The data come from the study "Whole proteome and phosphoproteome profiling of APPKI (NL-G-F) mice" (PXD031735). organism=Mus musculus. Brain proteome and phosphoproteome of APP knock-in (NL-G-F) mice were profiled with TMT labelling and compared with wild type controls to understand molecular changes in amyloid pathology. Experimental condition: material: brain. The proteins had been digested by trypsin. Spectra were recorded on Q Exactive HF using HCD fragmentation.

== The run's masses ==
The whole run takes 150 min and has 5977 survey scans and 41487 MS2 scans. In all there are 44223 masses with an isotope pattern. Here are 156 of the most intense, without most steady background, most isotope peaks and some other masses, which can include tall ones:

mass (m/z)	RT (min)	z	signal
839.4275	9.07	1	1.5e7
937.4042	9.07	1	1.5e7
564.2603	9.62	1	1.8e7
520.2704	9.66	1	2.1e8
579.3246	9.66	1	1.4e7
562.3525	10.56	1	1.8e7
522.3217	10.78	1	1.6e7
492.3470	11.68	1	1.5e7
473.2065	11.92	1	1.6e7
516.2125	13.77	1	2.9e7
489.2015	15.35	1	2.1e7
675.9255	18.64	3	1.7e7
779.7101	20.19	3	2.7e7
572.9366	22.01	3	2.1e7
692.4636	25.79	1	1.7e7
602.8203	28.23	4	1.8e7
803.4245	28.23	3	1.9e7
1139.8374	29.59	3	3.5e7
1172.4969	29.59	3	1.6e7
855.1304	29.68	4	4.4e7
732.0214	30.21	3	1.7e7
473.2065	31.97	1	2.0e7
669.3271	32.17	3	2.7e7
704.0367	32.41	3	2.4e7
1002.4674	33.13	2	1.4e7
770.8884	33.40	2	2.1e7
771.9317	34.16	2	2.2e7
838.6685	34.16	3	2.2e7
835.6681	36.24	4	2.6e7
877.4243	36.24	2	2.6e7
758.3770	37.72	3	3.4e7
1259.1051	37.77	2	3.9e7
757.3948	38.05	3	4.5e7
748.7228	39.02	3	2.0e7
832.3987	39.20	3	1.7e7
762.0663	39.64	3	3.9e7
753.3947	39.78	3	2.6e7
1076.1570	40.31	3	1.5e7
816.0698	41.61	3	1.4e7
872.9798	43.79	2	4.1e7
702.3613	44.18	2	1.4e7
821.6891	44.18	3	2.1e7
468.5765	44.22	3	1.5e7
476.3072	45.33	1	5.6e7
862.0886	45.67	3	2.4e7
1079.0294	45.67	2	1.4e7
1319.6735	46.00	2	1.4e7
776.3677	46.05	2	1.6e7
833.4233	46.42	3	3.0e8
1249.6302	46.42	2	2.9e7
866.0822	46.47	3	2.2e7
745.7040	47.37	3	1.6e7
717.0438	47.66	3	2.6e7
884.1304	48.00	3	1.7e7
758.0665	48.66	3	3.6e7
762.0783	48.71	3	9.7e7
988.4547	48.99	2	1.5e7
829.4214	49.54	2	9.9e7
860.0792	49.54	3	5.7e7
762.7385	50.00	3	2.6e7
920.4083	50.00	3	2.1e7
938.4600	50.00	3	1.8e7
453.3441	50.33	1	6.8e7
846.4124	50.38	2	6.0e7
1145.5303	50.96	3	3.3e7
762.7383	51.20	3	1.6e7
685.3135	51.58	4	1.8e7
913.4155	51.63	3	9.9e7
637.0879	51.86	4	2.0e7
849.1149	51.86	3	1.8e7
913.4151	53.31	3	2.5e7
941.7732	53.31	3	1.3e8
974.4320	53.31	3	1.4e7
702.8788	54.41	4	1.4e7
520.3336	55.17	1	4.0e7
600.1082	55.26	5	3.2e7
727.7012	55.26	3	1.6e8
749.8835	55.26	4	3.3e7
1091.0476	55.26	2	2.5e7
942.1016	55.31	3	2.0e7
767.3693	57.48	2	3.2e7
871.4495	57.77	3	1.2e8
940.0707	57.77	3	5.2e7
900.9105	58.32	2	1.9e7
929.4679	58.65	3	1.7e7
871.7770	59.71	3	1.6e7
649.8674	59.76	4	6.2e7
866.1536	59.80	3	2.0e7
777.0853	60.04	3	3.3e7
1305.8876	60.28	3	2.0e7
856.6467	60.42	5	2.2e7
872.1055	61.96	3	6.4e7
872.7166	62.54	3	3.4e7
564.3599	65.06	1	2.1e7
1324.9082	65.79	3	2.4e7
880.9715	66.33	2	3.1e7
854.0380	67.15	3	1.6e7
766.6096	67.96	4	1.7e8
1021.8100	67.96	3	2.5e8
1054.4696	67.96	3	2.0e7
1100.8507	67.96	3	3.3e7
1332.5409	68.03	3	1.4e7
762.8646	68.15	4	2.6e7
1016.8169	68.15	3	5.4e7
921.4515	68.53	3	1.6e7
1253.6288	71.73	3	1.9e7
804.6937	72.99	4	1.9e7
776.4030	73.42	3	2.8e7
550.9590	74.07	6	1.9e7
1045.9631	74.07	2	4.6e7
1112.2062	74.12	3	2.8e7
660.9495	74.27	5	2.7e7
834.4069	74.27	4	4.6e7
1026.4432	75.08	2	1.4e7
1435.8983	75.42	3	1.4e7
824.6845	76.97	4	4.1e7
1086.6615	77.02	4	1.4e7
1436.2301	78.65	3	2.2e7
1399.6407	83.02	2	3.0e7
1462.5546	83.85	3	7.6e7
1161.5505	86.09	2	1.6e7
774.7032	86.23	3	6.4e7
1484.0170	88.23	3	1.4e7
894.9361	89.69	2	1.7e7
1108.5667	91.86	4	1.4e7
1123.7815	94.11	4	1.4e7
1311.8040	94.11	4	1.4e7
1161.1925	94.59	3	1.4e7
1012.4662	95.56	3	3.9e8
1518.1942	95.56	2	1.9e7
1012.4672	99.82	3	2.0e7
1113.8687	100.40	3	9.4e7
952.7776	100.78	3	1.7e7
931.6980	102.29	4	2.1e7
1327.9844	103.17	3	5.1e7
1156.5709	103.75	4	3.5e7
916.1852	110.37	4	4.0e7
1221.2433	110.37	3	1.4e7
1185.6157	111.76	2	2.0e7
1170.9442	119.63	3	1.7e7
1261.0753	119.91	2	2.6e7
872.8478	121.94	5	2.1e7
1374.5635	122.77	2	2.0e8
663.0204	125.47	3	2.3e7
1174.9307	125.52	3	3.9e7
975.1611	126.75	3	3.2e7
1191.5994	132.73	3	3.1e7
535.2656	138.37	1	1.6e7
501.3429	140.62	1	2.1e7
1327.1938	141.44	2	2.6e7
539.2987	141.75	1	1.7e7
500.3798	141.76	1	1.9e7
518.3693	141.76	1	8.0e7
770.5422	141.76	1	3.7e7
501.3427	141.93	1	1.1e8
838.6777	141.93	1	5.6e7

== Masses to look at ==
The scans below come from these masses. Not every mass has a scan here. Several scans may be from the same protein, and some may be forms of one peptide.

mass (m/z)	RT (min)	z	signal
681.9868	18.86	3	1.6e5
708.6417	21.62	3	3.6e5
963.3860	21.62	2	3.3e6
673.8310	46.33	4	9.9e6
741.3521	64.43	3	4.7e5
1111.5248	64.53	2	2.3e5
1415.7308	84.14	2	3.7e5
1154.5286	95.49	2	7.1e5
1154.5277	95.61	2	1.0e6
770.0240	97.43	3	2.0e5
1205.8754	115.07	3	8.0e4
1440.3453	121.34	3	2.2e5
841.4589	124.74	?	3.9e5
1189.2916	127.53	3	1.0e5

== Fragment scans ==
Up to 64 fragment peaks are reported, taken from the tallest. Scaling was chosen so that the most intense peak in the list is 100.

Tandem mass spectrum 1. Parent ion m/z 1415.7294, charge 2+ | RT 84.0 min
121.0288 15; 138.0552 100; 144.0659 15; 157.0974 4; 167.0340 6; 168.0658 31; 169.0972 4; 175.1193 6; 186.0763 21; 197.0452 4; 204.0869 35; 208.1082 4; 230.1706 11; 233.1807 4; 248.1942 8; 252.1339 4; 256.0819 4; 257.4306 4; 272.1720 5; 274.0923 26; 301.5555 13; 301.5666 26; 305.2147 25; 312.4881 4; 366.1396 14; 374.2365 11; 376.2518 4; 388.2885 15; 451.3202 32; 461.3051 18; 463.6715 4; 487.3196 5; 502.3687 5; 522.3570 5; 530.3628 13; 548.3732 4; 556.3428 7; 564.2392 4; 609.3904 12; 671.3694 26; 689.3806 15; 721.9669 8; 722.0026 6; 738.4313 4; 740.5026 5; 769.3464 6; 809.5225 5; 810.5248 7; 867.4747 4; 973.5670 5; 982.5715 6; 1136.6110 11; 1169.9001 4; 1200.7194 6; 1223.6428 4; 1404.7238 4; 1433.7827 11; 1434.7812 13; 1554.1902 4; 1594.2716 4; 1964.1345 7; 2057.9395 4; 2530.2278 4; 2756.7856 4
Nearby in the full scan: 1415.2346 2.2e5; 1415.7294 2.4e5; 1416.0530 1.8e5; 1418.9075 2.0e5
Peptide call: [+304.2071]-S[+79.9663]LS[+79.9663]DPK[+304.2071]PLSPTAEESAK[+304.2071] as its M+1 isotope - 90%
Interpreted peaks:
451.3202 y1
305.2147 cleaved tag
1434.7812 y11 iso1
609.3904 y3
1433.7827 y11
1136.6110 y8
769.3464 b4-H3PO4
522.3570 y2
973.5670 y13-NH3(2+)
487.3196 b2-H3PO4
867.4747 y5
738.4313 y4
1223.6428 y9

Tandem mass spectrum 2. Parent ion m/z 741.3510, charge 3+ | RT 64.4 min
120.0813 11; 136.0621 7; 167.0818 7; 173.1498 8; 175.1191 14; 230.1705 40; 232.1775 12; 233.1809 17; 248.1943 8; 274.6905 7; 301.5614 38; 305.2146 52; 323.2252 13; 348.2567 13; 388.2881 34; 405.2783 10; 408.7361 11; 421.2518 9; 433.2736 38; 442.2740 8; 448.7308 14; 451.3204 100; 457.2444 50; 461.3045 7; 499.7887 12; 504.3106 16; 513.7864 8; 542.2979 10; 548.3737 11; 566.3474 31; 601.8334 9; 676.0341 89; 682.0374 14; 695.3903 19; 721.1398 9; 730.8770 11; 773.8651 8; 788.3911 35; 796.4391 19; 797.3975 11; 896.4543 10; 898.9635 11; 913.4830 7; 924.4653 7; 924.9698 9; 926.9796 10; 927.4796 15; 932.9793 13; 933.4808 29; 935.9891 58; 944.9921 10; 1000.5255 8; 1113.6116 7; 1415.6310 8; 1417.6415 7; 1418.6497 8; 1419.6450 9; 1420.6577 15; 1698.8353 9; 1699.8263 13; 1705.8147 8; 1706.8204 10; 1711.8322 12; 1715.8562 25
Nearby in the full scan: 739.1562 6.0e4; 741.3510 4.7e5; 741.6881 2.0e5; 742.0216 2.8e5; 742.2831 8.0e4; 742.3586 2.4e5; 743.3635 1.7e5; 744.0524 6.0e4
Peptide call: [+304.2071]-QAS[+79.9663]S[+79.9663]RDLGFTEDK[+304.2071] - 99%
Interpreted peaks:
451.3204 y1
305.2146 cleaved tag
433.2736 b1
566.3474 y2
695.3903 y3
796.4391 y4
504.3106 b2
120.0813 imm F
405.2783 a1
1000.5255 y6
1113.6116 y7

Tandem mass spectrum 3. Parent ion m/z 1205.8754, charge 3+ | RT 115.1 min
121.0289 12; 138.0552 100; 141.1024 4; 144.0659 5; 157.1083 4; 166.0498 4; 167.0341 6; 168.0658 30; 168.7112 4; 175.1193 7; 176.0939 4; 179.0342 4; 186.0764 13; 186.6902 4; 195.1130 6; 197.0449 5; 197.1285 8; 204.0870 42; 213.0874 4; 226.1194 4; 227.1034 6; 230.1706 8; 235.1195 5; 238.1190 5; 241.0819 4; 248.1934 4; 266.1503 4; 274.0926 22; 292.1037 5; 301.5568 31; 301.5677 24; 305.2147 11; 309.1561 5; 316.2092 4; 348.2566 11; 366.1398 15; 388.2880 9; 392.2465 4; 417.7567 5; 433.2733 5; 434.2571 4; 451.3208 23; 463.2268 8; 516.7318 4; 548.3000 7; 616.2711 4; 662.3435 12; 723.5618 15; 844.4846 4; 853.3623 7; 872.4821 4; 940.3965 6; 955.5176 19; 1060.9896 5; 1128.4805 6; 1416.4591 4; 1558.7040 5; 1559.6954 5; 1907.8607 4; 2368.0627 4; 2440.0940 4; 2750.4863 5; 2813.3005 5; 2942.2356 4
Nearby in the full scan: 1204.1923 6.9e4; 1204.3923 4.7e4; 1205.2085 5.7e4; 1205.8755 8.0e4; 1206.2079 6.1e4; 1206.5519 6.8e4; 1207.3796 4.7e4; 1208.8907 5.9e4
Peptide call: [+304.2071]-QN[+0.9840]GGPLT[+79.9663]PGT[+79.9663]SPTQLAAPVSFSTSTSSDSSGGR as its M+1 isotope - 85%; [+304.2071]-Q[+0.9840]NGGPLT[+79.9663]PGT[+79.9663]SPTQLAAPVSFSTSTSSDSSGGR as its M+1 isotope - 5%
Interpreted peaks for the first candidate:
955.5176 b7-H3PO4
662.3435 b4
305.2147 cleaved tag
463.2268 y5
853.3623 y9
175.1193 y1
548.3000 b2
1128.4805 y12
940.3965 y10
1559.6954 y16 iso1
433.2733 b1
1558.7040 y16
872.4821 b6
157.1083 y1-H2O
844.4846 a6

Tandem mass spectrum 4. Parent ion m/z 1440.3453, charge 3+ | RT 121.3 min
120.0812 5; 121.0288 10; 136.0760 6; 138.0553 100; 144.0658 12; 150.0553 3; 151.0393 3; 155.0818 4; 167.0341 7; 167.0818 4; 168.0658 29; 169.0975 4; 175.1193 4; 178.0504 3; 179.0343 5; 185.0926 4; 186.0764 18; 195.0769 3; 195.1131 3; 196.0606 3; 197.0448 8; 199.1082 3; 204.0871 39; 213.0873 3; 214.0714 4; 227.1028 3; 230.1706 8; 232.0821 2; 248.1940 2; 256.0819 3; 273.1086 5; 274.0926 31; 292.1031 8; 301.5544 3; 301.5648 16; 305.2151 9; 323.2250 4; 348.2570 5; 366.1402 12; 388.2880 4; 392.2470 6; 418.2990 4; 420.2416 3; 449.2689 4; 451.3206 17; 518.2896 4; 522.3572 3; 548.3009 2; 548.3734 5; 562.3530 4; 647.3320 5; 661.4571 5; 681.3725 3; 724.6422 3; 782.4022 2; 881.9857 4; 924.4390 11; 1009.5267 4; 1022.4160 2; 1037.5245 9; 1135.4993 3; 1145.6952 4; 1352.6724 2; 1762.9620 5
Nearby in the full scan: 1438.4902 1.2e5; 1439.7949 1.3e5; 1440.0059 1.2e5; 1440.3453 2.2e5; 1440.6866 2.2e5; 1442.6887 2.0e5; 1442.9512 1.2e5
Peptide call: [+304.2071]-SGS[+79.9663]EYNLPAFM[+15.9949]SLYS[+79.9663]PTETPSGSSTTPSSGRPLK[+304.2071] as its M+1 isotope - 35%; [+304.2071]-SGS[+79.9663]EYNLPAFM[+15.9949]SLYSPTET[+79.9663]PSGSSTTPSSGRPLK[+304.2071] as its M+1 isotope - 30%; [+304.2071]-SGS[+79.9663]EYNLPAFM[+15.9949]S[+79.9663]LYSPTETPSGSSTTPSSGRPLK[+304.2071] as its M+1 isotope - 10%; [+304.2071]-SGS[+79.9663]EYNLPAFM[+15.9949]SLYSPT[+79.9663]ETPSGSSTTPSSGRPLK[+304.2071] as its M+1 isotope - 5%
These differ only in where the modification sits.
Interpreted peaks for the first candidate:
451.3206 y1
924.4390 b6-H3PO4
1037.5245 b7-H3PO4
305.2151 cleaved tag
392.2470 b1
136.0760 imm Y
120.0812 imm F
647.3320 b4-H3PO4
1762.9620 y15
661.4571 y3
1145.6952 y8
881.9857 y15(2+)
518.2896 b3-H3PO4
449.2689 b2
1135.4993 b7
1352.6724 b10-H3PO4
1022.4160 b6

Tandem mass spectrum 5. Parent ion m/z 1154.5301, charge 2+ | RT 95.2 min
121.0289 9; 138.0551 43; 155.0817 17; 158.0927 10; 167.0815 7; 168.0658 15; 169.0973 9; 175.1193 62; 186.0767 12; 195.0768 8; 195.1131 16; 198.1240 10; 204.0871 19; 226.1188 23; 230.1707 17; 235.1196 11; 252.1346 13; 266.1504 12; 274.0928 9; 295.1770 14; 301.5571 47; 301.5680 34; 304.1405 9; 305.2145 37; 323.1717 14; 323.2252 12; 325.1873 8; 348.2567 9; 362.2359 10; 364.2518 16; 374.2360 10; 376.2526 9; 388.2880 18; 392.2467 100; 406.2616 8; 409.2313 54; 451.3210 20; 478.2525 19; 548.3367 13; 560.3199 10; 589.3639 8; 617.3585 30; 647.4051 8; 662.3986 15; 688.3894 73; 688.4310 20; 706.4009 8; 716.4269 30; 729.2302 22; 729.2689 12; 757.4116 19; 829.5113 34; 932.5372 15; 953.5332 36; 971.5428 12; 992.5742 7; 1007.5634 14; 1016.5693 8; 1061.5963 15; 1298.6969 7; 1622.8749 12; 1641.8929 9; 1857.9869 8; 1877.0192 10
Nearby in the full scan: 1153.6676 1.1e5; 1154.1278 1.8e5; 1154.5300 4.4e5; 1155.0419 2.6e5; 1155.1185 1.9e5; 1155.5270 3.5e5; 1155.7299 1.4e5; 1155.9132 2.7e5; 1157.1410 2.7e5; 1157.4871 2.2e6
Peptide call: [+304.2071]-SPQVLYS[+79.9663]PVS[+79.9663]PLS[+79.9663]PHR - 90%
Interpreted peaks:
392.2467 b1
688.3894 y6-H3PO4
175.1193 y1
409.2313 y3
305.2145 cleaved tag
829.5113 b5
617.3585 b3
716.4269 b4
688.4310 a4
478.2525 y4-H3PO4
364.2518 a1
1061.5963 b7-H3PO4
158.0927 y1-NH3
325.1873 int PQV
589.3639 a3
992.5742 b6

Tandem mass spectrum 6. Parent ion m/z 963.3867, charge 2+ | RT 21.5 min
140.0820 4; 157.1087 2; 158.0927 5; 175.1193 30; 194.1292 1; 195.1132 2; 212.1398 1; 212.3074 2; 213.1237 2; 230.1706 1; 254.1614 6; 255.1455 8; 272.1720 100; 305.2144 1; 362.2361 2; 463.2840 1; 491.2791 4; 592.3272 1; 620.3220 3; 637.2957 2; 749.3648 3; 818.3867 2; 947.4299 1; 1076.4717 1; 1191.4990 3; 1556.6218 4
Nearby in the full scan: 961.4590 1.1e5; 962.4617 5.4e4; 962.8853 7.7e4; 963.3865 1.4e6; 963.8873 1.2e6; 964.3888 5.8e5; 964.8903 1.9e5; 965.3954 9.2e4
Peptide call: [+304.2071]-GEEES[+79.9663]EEDSYDPR - 99%
Interpreted peaks:
272.1720 y2
175.1193 y1
255.1455 y2-NH3
254.1614 y2-H2O
158.0927 y1-NH3
1556.6218 b11-H3PO4
491.2791 b2
620.3220 b3
749.3648 b4
1191.4990 b8-H3PO4
362.2361 b1
637.2957 y5
157.1087 y1-H2O
818.3867 b5-H3PO4
463.2840 a2
947.4299 b6-H3PO4
1076.4717 b7-H3PO4
305.2144 cleaved tag
592.3272 a3

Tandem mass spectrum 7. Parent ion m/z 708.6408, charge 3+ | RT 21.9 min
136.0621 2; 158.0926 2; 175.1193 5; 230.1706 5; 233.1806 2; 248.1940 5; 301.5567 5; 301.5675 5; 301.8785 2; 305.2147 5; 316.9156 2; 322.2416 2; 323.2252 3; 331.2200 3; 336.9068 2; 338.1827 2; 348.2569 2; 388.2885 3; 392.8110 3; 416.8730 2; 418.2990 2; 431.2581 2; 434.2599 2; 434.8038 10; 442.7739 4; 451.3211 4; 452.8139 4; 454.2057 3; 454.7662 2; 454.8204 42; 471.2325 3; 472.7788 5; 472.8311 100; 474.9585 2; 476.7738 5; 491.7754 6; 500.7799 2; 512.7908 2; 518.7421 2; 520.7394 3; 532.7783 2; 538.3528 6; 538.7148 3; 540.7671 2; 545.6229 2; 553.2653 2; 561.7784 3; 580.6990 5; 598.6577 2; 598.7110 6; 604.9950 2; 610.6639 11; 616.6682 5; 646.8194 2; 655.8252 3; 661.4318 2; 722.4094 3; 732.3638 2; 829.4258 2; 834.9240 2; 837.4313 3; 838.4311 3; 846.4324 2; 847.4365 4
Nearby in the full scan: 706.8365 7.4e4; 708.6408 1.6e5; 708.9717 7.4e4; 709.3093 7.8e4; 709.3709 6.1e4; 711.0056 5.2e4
Peptide call: [+304.2071]-LSRHS[+79.9663]DS[+79.9663]GS[+79.9663]DSK[+304.2071] - 75%
Interpreted peaks:
538.3528 y2
491.7754 b6-H3PO4(2+)
305.2147 cleaved tag
451.3211 y1
331.2200 b3(2+)
418.2990 b1
434.2599 b5-H3PO4(2+)
661.4318 b3
540.7671 b6(2+)

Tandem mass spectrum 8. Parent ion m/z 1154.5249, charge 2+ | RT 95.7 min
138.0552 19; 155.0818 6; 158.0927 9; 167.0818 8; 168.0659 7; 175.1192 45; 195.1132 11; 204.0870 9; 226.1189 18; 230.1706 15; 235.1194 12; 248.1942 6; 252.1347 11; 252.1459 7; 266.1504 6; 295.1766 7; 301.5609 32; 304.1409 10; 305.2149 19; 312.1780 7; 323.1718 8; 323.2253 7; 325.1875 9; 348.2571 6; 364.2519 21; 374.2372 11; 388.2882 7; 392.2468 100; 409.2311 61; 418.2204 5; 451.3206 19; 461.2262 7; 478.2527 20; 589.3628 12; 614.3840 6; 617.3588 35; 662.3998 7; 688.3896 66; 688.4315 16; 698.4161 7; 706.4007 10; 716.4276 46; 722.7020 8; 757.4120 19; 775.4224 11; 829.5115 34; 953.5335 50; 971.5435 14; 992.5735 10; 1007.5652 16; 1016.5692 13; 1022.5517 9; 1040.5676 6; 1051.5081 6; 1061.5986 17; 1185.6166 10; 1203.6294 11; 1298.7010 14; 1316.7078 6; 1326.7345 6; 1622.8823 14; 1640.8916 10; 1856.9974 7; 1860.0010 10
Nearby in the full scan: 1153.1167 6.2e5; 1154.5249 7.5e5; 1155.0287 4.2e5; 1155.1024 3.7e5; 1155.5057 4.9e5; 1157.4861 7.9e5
The same precursor as scan 5 and at about the same time. Shared peaks include that scan's b1, b3, b4, b5, b6, y1 and y3.
Peptide call: [+304.2071]-SPQVLYS[+79.9663]PVS[+79.9663]PLS[+79.9663]PHR - 90%; [+304.2071]-SPQVLY[+79.9663]S[+79.9663]PVSPLS[+79.9663]PHR - 5%
These differ only in where the modification sits.
Interpreted peaks for the first candidate:
392.2468 b1
688.3896 y6-H3PO4
409.2311 y3
716.4276 b4
175.1192 y1
617.3588 b3
829.5115 b5
364.2519 a1
478.2527 y4-H3PO4
305.2149 cleaved tag
226.1189 int PQ
1061.5986 b7-H3PO4
688.4315 a4
235.1194 int PH
589.3628 a3
992.5735 b6
325.1875 int PQV
158.0927 y1-NH3
312.1780 y2
698.4161 b4-H2O
1051.5081 y9-H3PO4

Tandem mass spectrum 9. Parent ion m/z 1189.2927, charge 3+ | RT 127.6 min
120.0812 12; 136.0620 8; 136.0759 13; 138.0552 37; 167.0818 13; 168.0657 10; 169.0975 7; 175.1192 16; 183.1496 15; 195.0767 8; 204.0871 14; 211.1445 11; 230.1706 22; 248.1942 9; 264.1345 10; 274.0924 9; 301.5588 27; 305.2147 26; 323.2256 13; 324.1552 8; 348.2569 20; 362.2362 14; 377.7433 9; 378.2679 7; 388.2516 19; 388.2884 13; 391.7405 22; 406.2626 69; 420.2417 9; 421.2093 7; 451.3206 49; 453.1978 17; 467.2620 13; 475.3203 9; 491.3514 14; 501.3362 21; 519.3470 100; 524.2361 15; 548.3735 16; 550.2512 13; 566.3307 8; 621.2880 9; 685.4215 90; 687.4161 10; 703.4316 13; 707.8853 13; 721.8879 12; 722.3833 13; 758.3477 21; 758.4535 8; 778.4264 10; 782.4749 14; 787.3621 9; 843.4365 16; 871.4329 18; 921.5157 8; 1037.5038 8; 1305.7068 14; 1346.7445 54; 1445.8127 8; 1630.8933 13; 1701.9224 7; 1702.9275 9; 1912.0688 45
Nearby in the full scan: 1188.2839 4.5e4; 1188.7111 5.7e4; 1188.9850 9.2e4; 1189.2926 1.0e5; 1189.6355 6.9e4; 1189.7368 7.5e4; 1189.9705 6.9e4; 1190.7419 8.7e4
Peptide call: [+304.2071]-TLPS[+79.9663]PPPEEAHLPLAGQVPSQLYAASLLQR as its M+1 isotope - 90%
Interpreted peaks:
519.3470 b2
685.4215 b4-H3PO4
406.2626 b1
1346.7445 y12
1912.0688 y18
305.2147 cleaved tag
501.3362 b2-H2O
453.1978 int PPEE
175.1192 y1
183.1496 int LP-CO
524.2361 int PPEEA
782.4749 b5-H3PO4
491.3514 a2
1305.7068 b10-H3PO4
467.2620 int PLAGQ
550.2512 int PPPEE
722.3833 b11-H3PO4(2+) iso1
136.0759 imm Y
1630.8933 y15
721.8879 b11-H3PO4(2+)
211.1445 int LP
778.4264 b12-H3PO4(2+)
687.4161 y6
1702.9275 y16 iso1
621.2880 int PPPEEA
566.3307 int PLAGQV
921.5157 y8
324.1552 int PPE
758.4535 y7
1445.8127 y13
421.2093 int PPPE
378.2679 a1
1701.9224 y16

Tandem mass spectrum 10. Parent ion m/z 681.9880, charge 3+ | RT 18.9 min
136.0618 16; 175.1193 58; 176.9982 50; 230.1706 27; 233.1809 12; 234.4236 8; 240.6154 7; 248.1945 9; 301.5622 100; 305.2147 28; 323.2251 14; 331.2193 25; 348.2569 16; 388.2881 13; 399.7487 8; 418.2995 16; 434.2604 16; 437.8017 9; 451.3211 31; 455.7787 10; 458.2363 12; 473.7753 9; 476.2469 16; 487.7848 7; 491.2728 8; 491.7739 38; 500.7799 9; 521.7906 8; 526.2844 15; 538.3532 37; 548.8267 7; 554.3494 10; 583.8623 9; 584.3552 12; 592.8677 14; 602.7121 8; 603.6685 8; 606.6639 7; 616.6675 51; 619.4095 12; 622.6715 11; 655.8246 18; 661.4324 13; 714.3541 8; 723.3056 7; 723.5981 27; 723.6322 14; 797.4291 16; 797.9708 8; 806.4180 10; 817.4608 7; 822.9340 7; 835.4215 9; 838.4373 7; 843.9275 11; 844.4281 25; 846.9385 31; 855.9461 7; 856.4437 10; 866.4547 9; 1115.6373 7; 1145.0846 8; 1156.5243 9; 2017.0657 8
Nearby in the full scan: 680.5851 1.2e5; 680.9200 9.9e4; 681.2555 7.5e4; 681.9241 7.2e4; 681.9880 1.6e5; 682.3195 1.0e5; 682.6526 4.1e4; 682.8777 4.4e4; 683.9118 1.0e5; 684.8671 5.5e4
Peptide call: [+304.2071]-LSRHS[+79.9663]DS[+79.9663]GSDSK[+304.2071] - 90%; [+304.2071]-LSRHS[+79.9663]DSGS[+79.9663]DSK[+304.2071] - 10%
These differ only in where the modification sits.
Interpreted peaks for the first candidate:
491.7739 b6-H3PO4(2+)
538.3532 y2
451.3211 y1
305.2147 cleaved tag
331.2193 b3(2+)
797.4291 y5
434.2604 b5-H3PO4(2+)
418.2995 b1
661.4324 b3
866.4547 y6-H3PO4
399.7487 b4(2+)

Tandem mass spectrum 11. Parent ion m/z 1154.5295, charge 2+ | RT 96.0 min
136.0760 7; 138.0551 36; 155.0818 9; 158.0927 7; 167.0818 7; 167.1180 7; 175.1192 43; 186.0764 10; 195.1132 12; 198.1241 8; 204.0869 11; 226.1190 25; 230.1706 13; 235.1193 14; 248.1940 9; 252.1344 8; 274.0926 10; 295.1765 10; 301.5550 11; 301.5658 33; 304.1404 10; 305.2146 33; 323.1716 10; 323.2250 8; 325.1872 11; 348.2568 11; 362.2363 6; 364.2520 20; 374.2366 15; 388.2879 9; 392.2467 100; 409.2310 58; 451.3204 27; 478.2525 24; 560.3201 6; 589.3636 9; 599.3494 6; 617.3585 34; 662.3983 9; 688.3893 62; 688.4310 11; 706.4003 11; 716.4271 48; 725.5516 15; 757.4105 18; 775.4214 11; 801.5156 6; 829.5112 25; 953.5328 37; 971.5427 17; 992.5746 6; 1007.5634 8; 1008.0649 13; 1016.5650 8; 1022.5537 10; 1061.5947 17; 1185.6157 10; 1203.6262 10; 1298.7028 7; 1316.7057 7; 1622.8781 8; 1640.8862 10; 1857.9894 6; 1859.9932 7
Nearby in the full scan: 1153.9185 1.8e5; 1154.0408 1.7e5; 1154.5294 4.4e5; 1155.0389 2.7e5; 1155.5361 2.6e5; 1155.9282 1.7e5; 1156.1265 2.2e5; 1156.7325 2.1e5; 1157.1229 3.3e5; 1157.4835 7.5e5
Same precursor as scan 5. Recurring here: that scan's b1, b3, b4, b5, b6, y1 and y3.
Peptide call: [+304.2071]-SPQVLYS[+79.9663]PVS[+79.9663]PLS[+79.9663]PHR - 65%; [+304.2071]-SPQVLY[+79.9663]S[+79.9663]PVSPLS[+79.9663]PHR - 30%
These differ only in where the modification sits.
Interpreted peaks for the first candidate:
392.2467 b1
688.3893 y6-H3PO4
409.2310 y3
716.4271 b4
175.1192 y1
617.3585 b3
305.2146 cleaved tag
829.5112 b5
226.1190 int PQ
478.2525 y4-H3PO4
364.2520 a1
1061.5947 b7-H3PO4
235.1193 int PH
688.4310 a4
325.1872 int PQV
589.3636 a3
198.1241 int PQ-CO
136.0760 imm Y
158.0927 y1-NH3
801.5156 a5
992.5746 b6
599.3494 b3-H2O

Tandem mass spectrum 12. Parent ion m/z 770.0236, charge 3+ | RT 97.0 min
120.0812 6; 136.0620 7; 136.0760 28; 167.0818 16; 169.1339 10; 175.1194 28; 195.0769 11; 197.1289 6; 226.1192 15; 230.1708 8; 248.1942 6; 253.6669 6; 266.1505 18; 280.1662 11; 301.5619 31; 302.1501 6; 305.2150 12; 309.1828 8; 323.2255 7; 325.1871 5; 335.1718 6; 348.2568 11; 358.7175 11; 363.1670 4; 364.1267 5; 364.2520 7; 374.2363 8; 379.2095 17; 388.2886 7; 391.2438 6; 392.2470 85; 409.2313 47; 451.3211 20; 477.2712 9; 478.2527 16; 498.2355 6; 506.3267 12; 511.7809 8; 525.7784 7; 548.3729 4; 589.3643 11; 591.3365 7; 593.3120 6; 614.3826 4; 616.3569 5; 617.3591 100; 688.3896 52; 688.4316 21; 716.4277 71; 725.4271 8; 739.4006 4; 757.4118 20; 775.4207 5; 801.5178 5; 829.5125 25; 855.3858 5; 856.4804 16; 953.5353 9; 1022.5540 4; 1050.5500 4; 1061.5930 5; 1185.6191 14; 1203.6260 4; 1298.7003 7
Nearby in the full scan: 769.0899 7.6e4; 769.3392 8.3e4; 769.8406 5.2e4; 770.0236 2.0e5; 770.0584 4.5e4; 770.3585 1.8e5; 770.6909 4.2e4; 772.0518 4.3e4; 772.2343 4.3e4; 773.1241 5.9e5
The same neutral mass as scan 5, at another charge, but 2 min later. Shared peaks include scan 5's b1, b3, b4, b5, y1 and y3.
Peptide call: [+304.2071]-SPQVLYS[+79.9663]PVS[+79.9663]PLS[+79.9663]PHR - 80%; [+304.2071]-SPQVLY[+79.9663]S[+79.9663]PVSPLS[+79.9663]PHR - 5%
These differ only in where the modification sits.
Interpreted peaks for the first candidate:
617.3591 b3
392.2470 b1
716.4277 b4
688.3896 y6-H3PO4
409.2313 y3
175.1194 y1
136.0760 imm Y
829.5125 b5
688.4316 a4
478.2527 y4-H3PO4
226.1192 int PQ
305.2150 cleaved tag
589.3643 a3
169.1339 int PV-CO
364.2520 a1
591.3365 y5-H3PO4
197.1289 int PV
1061.5930 b7-H3PO4
855.3858 y7-H3PO4
364.1267 int S[+79.9663]PV
325.1871 int PQV
801.5178 a5

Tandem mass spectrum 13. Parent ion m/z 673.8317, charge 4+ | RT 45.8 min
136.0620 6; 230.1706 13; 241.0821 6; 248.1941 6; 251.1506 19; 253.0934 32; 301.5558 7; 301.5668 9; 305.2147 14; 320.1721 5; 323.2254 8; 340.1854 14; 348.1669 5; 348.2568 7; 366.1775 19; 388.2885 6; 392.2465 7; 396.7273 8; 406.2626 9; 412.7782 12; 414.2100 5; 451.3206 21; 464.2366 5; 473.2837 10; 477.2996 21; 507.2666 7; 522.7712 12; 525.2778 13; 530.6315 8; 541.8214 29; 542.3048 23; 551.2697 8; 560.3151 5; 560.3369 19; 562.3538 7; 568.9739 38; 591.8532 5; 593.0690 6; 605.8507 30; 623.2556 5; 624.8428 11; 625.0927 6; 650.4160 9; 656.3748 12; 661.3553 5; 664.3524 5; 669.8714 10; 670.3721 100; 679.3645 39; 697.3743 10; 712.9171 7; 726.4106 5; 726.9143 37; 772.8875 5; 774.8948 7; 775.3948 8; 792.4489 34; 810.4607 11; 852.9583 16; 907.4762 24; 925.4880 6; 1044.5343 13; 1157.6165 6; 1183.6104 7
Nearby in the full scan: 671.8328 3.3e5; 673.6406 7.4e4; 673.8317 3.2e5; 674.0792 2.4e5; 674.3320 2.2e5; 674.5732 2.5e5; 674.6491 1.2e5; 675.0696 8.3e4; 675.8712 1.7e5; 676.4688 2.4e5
Peptide call: unassigned

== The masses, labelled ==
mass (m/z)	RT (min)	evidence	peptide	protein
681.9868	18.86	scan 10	[+304.2071]-LSRHS[+79.9663]DS[+79.9663]GSDSK[+304.2071] (site uncertain)	Bsn
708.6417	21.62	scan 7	[+304.2071]-LSRHS[+79.9663]DS[+79.9663]GS[+79.9663]DSK[+304.2071] (uncertain)	Bsn, if the peptide is right
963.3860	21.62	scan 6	[+304.2071]-GEEES[+79.9663]EEDSYDPR	Bsn
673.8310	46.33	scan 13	unknown	-
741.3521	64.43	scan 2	[+304.2071]-QAS[+79.9663]S[+79.9663]RDLGFTEDK[+304.2071]	Bsn
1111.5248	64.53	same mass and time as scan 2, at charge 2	[+304.2071]-QAS[+79.9663]S[+79.9663]RDLGFTEDK[+304.2071]	Bsn
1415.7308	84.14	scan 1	[+304.2071]-S[+79.9663]LS[+79.9663]DPK[+304.2071]PLSPTAEESAK[+304.2071] as its M+1 isotope	Bsn
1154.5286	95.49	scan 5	[+304.2071]-SPQVLYS[+79.9663]PVS[+79.9663]PLS[+79.9663]PHR	Bsn
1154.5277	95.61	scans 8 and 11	[+304.2071]-SPQVLYS[+79.9663]PVS[+79.9663]PLS[+79.9663]PHR (site uncertain)	Bsn
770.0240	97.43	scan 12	[+304.2071]-SPQVLYS[+79.9663]PVS[+79.9663]PLS[+79.9663]PHR (site uncertain)	Bsn
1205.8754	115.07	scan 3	[+304.2071]-QN[+0.9840]GGPLT[+79.9663]PGT[+79.9663]SPTQLAAPVSFSTSTSSDSSGGR as its M+1 isotope	Bsn
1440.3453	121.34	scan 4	[+304.2071]-SGS[+79.9663]EYNLPAFM[+15.9949]SLYS[+79.9663]PTETPSGSSTTPSSGRPLK[+304.2071] as its M+1 isotope (site uncertain)	Bsn
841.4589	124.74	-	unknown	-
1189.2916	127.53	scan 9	[+304.2071]-TLPS[+79.9663]PPPEEAHLPLAGQVPSQLYAASLLQR as its M+1 isotope	Bsn

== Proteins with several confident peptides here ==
- Scans 1, 2, 3, 4, 5, 6, 8, 9, 10, 11 and 12: 8 peptides of Protein bassoon (Bsn, O88737). These scans cover residues 1159-1192, 1283-1295, 1314-1346, 2641-2652, 2799-2814, 2858-2874, 2905-2934 and 3297-3309 of its 3942 residues. Scan 7 may belong here too.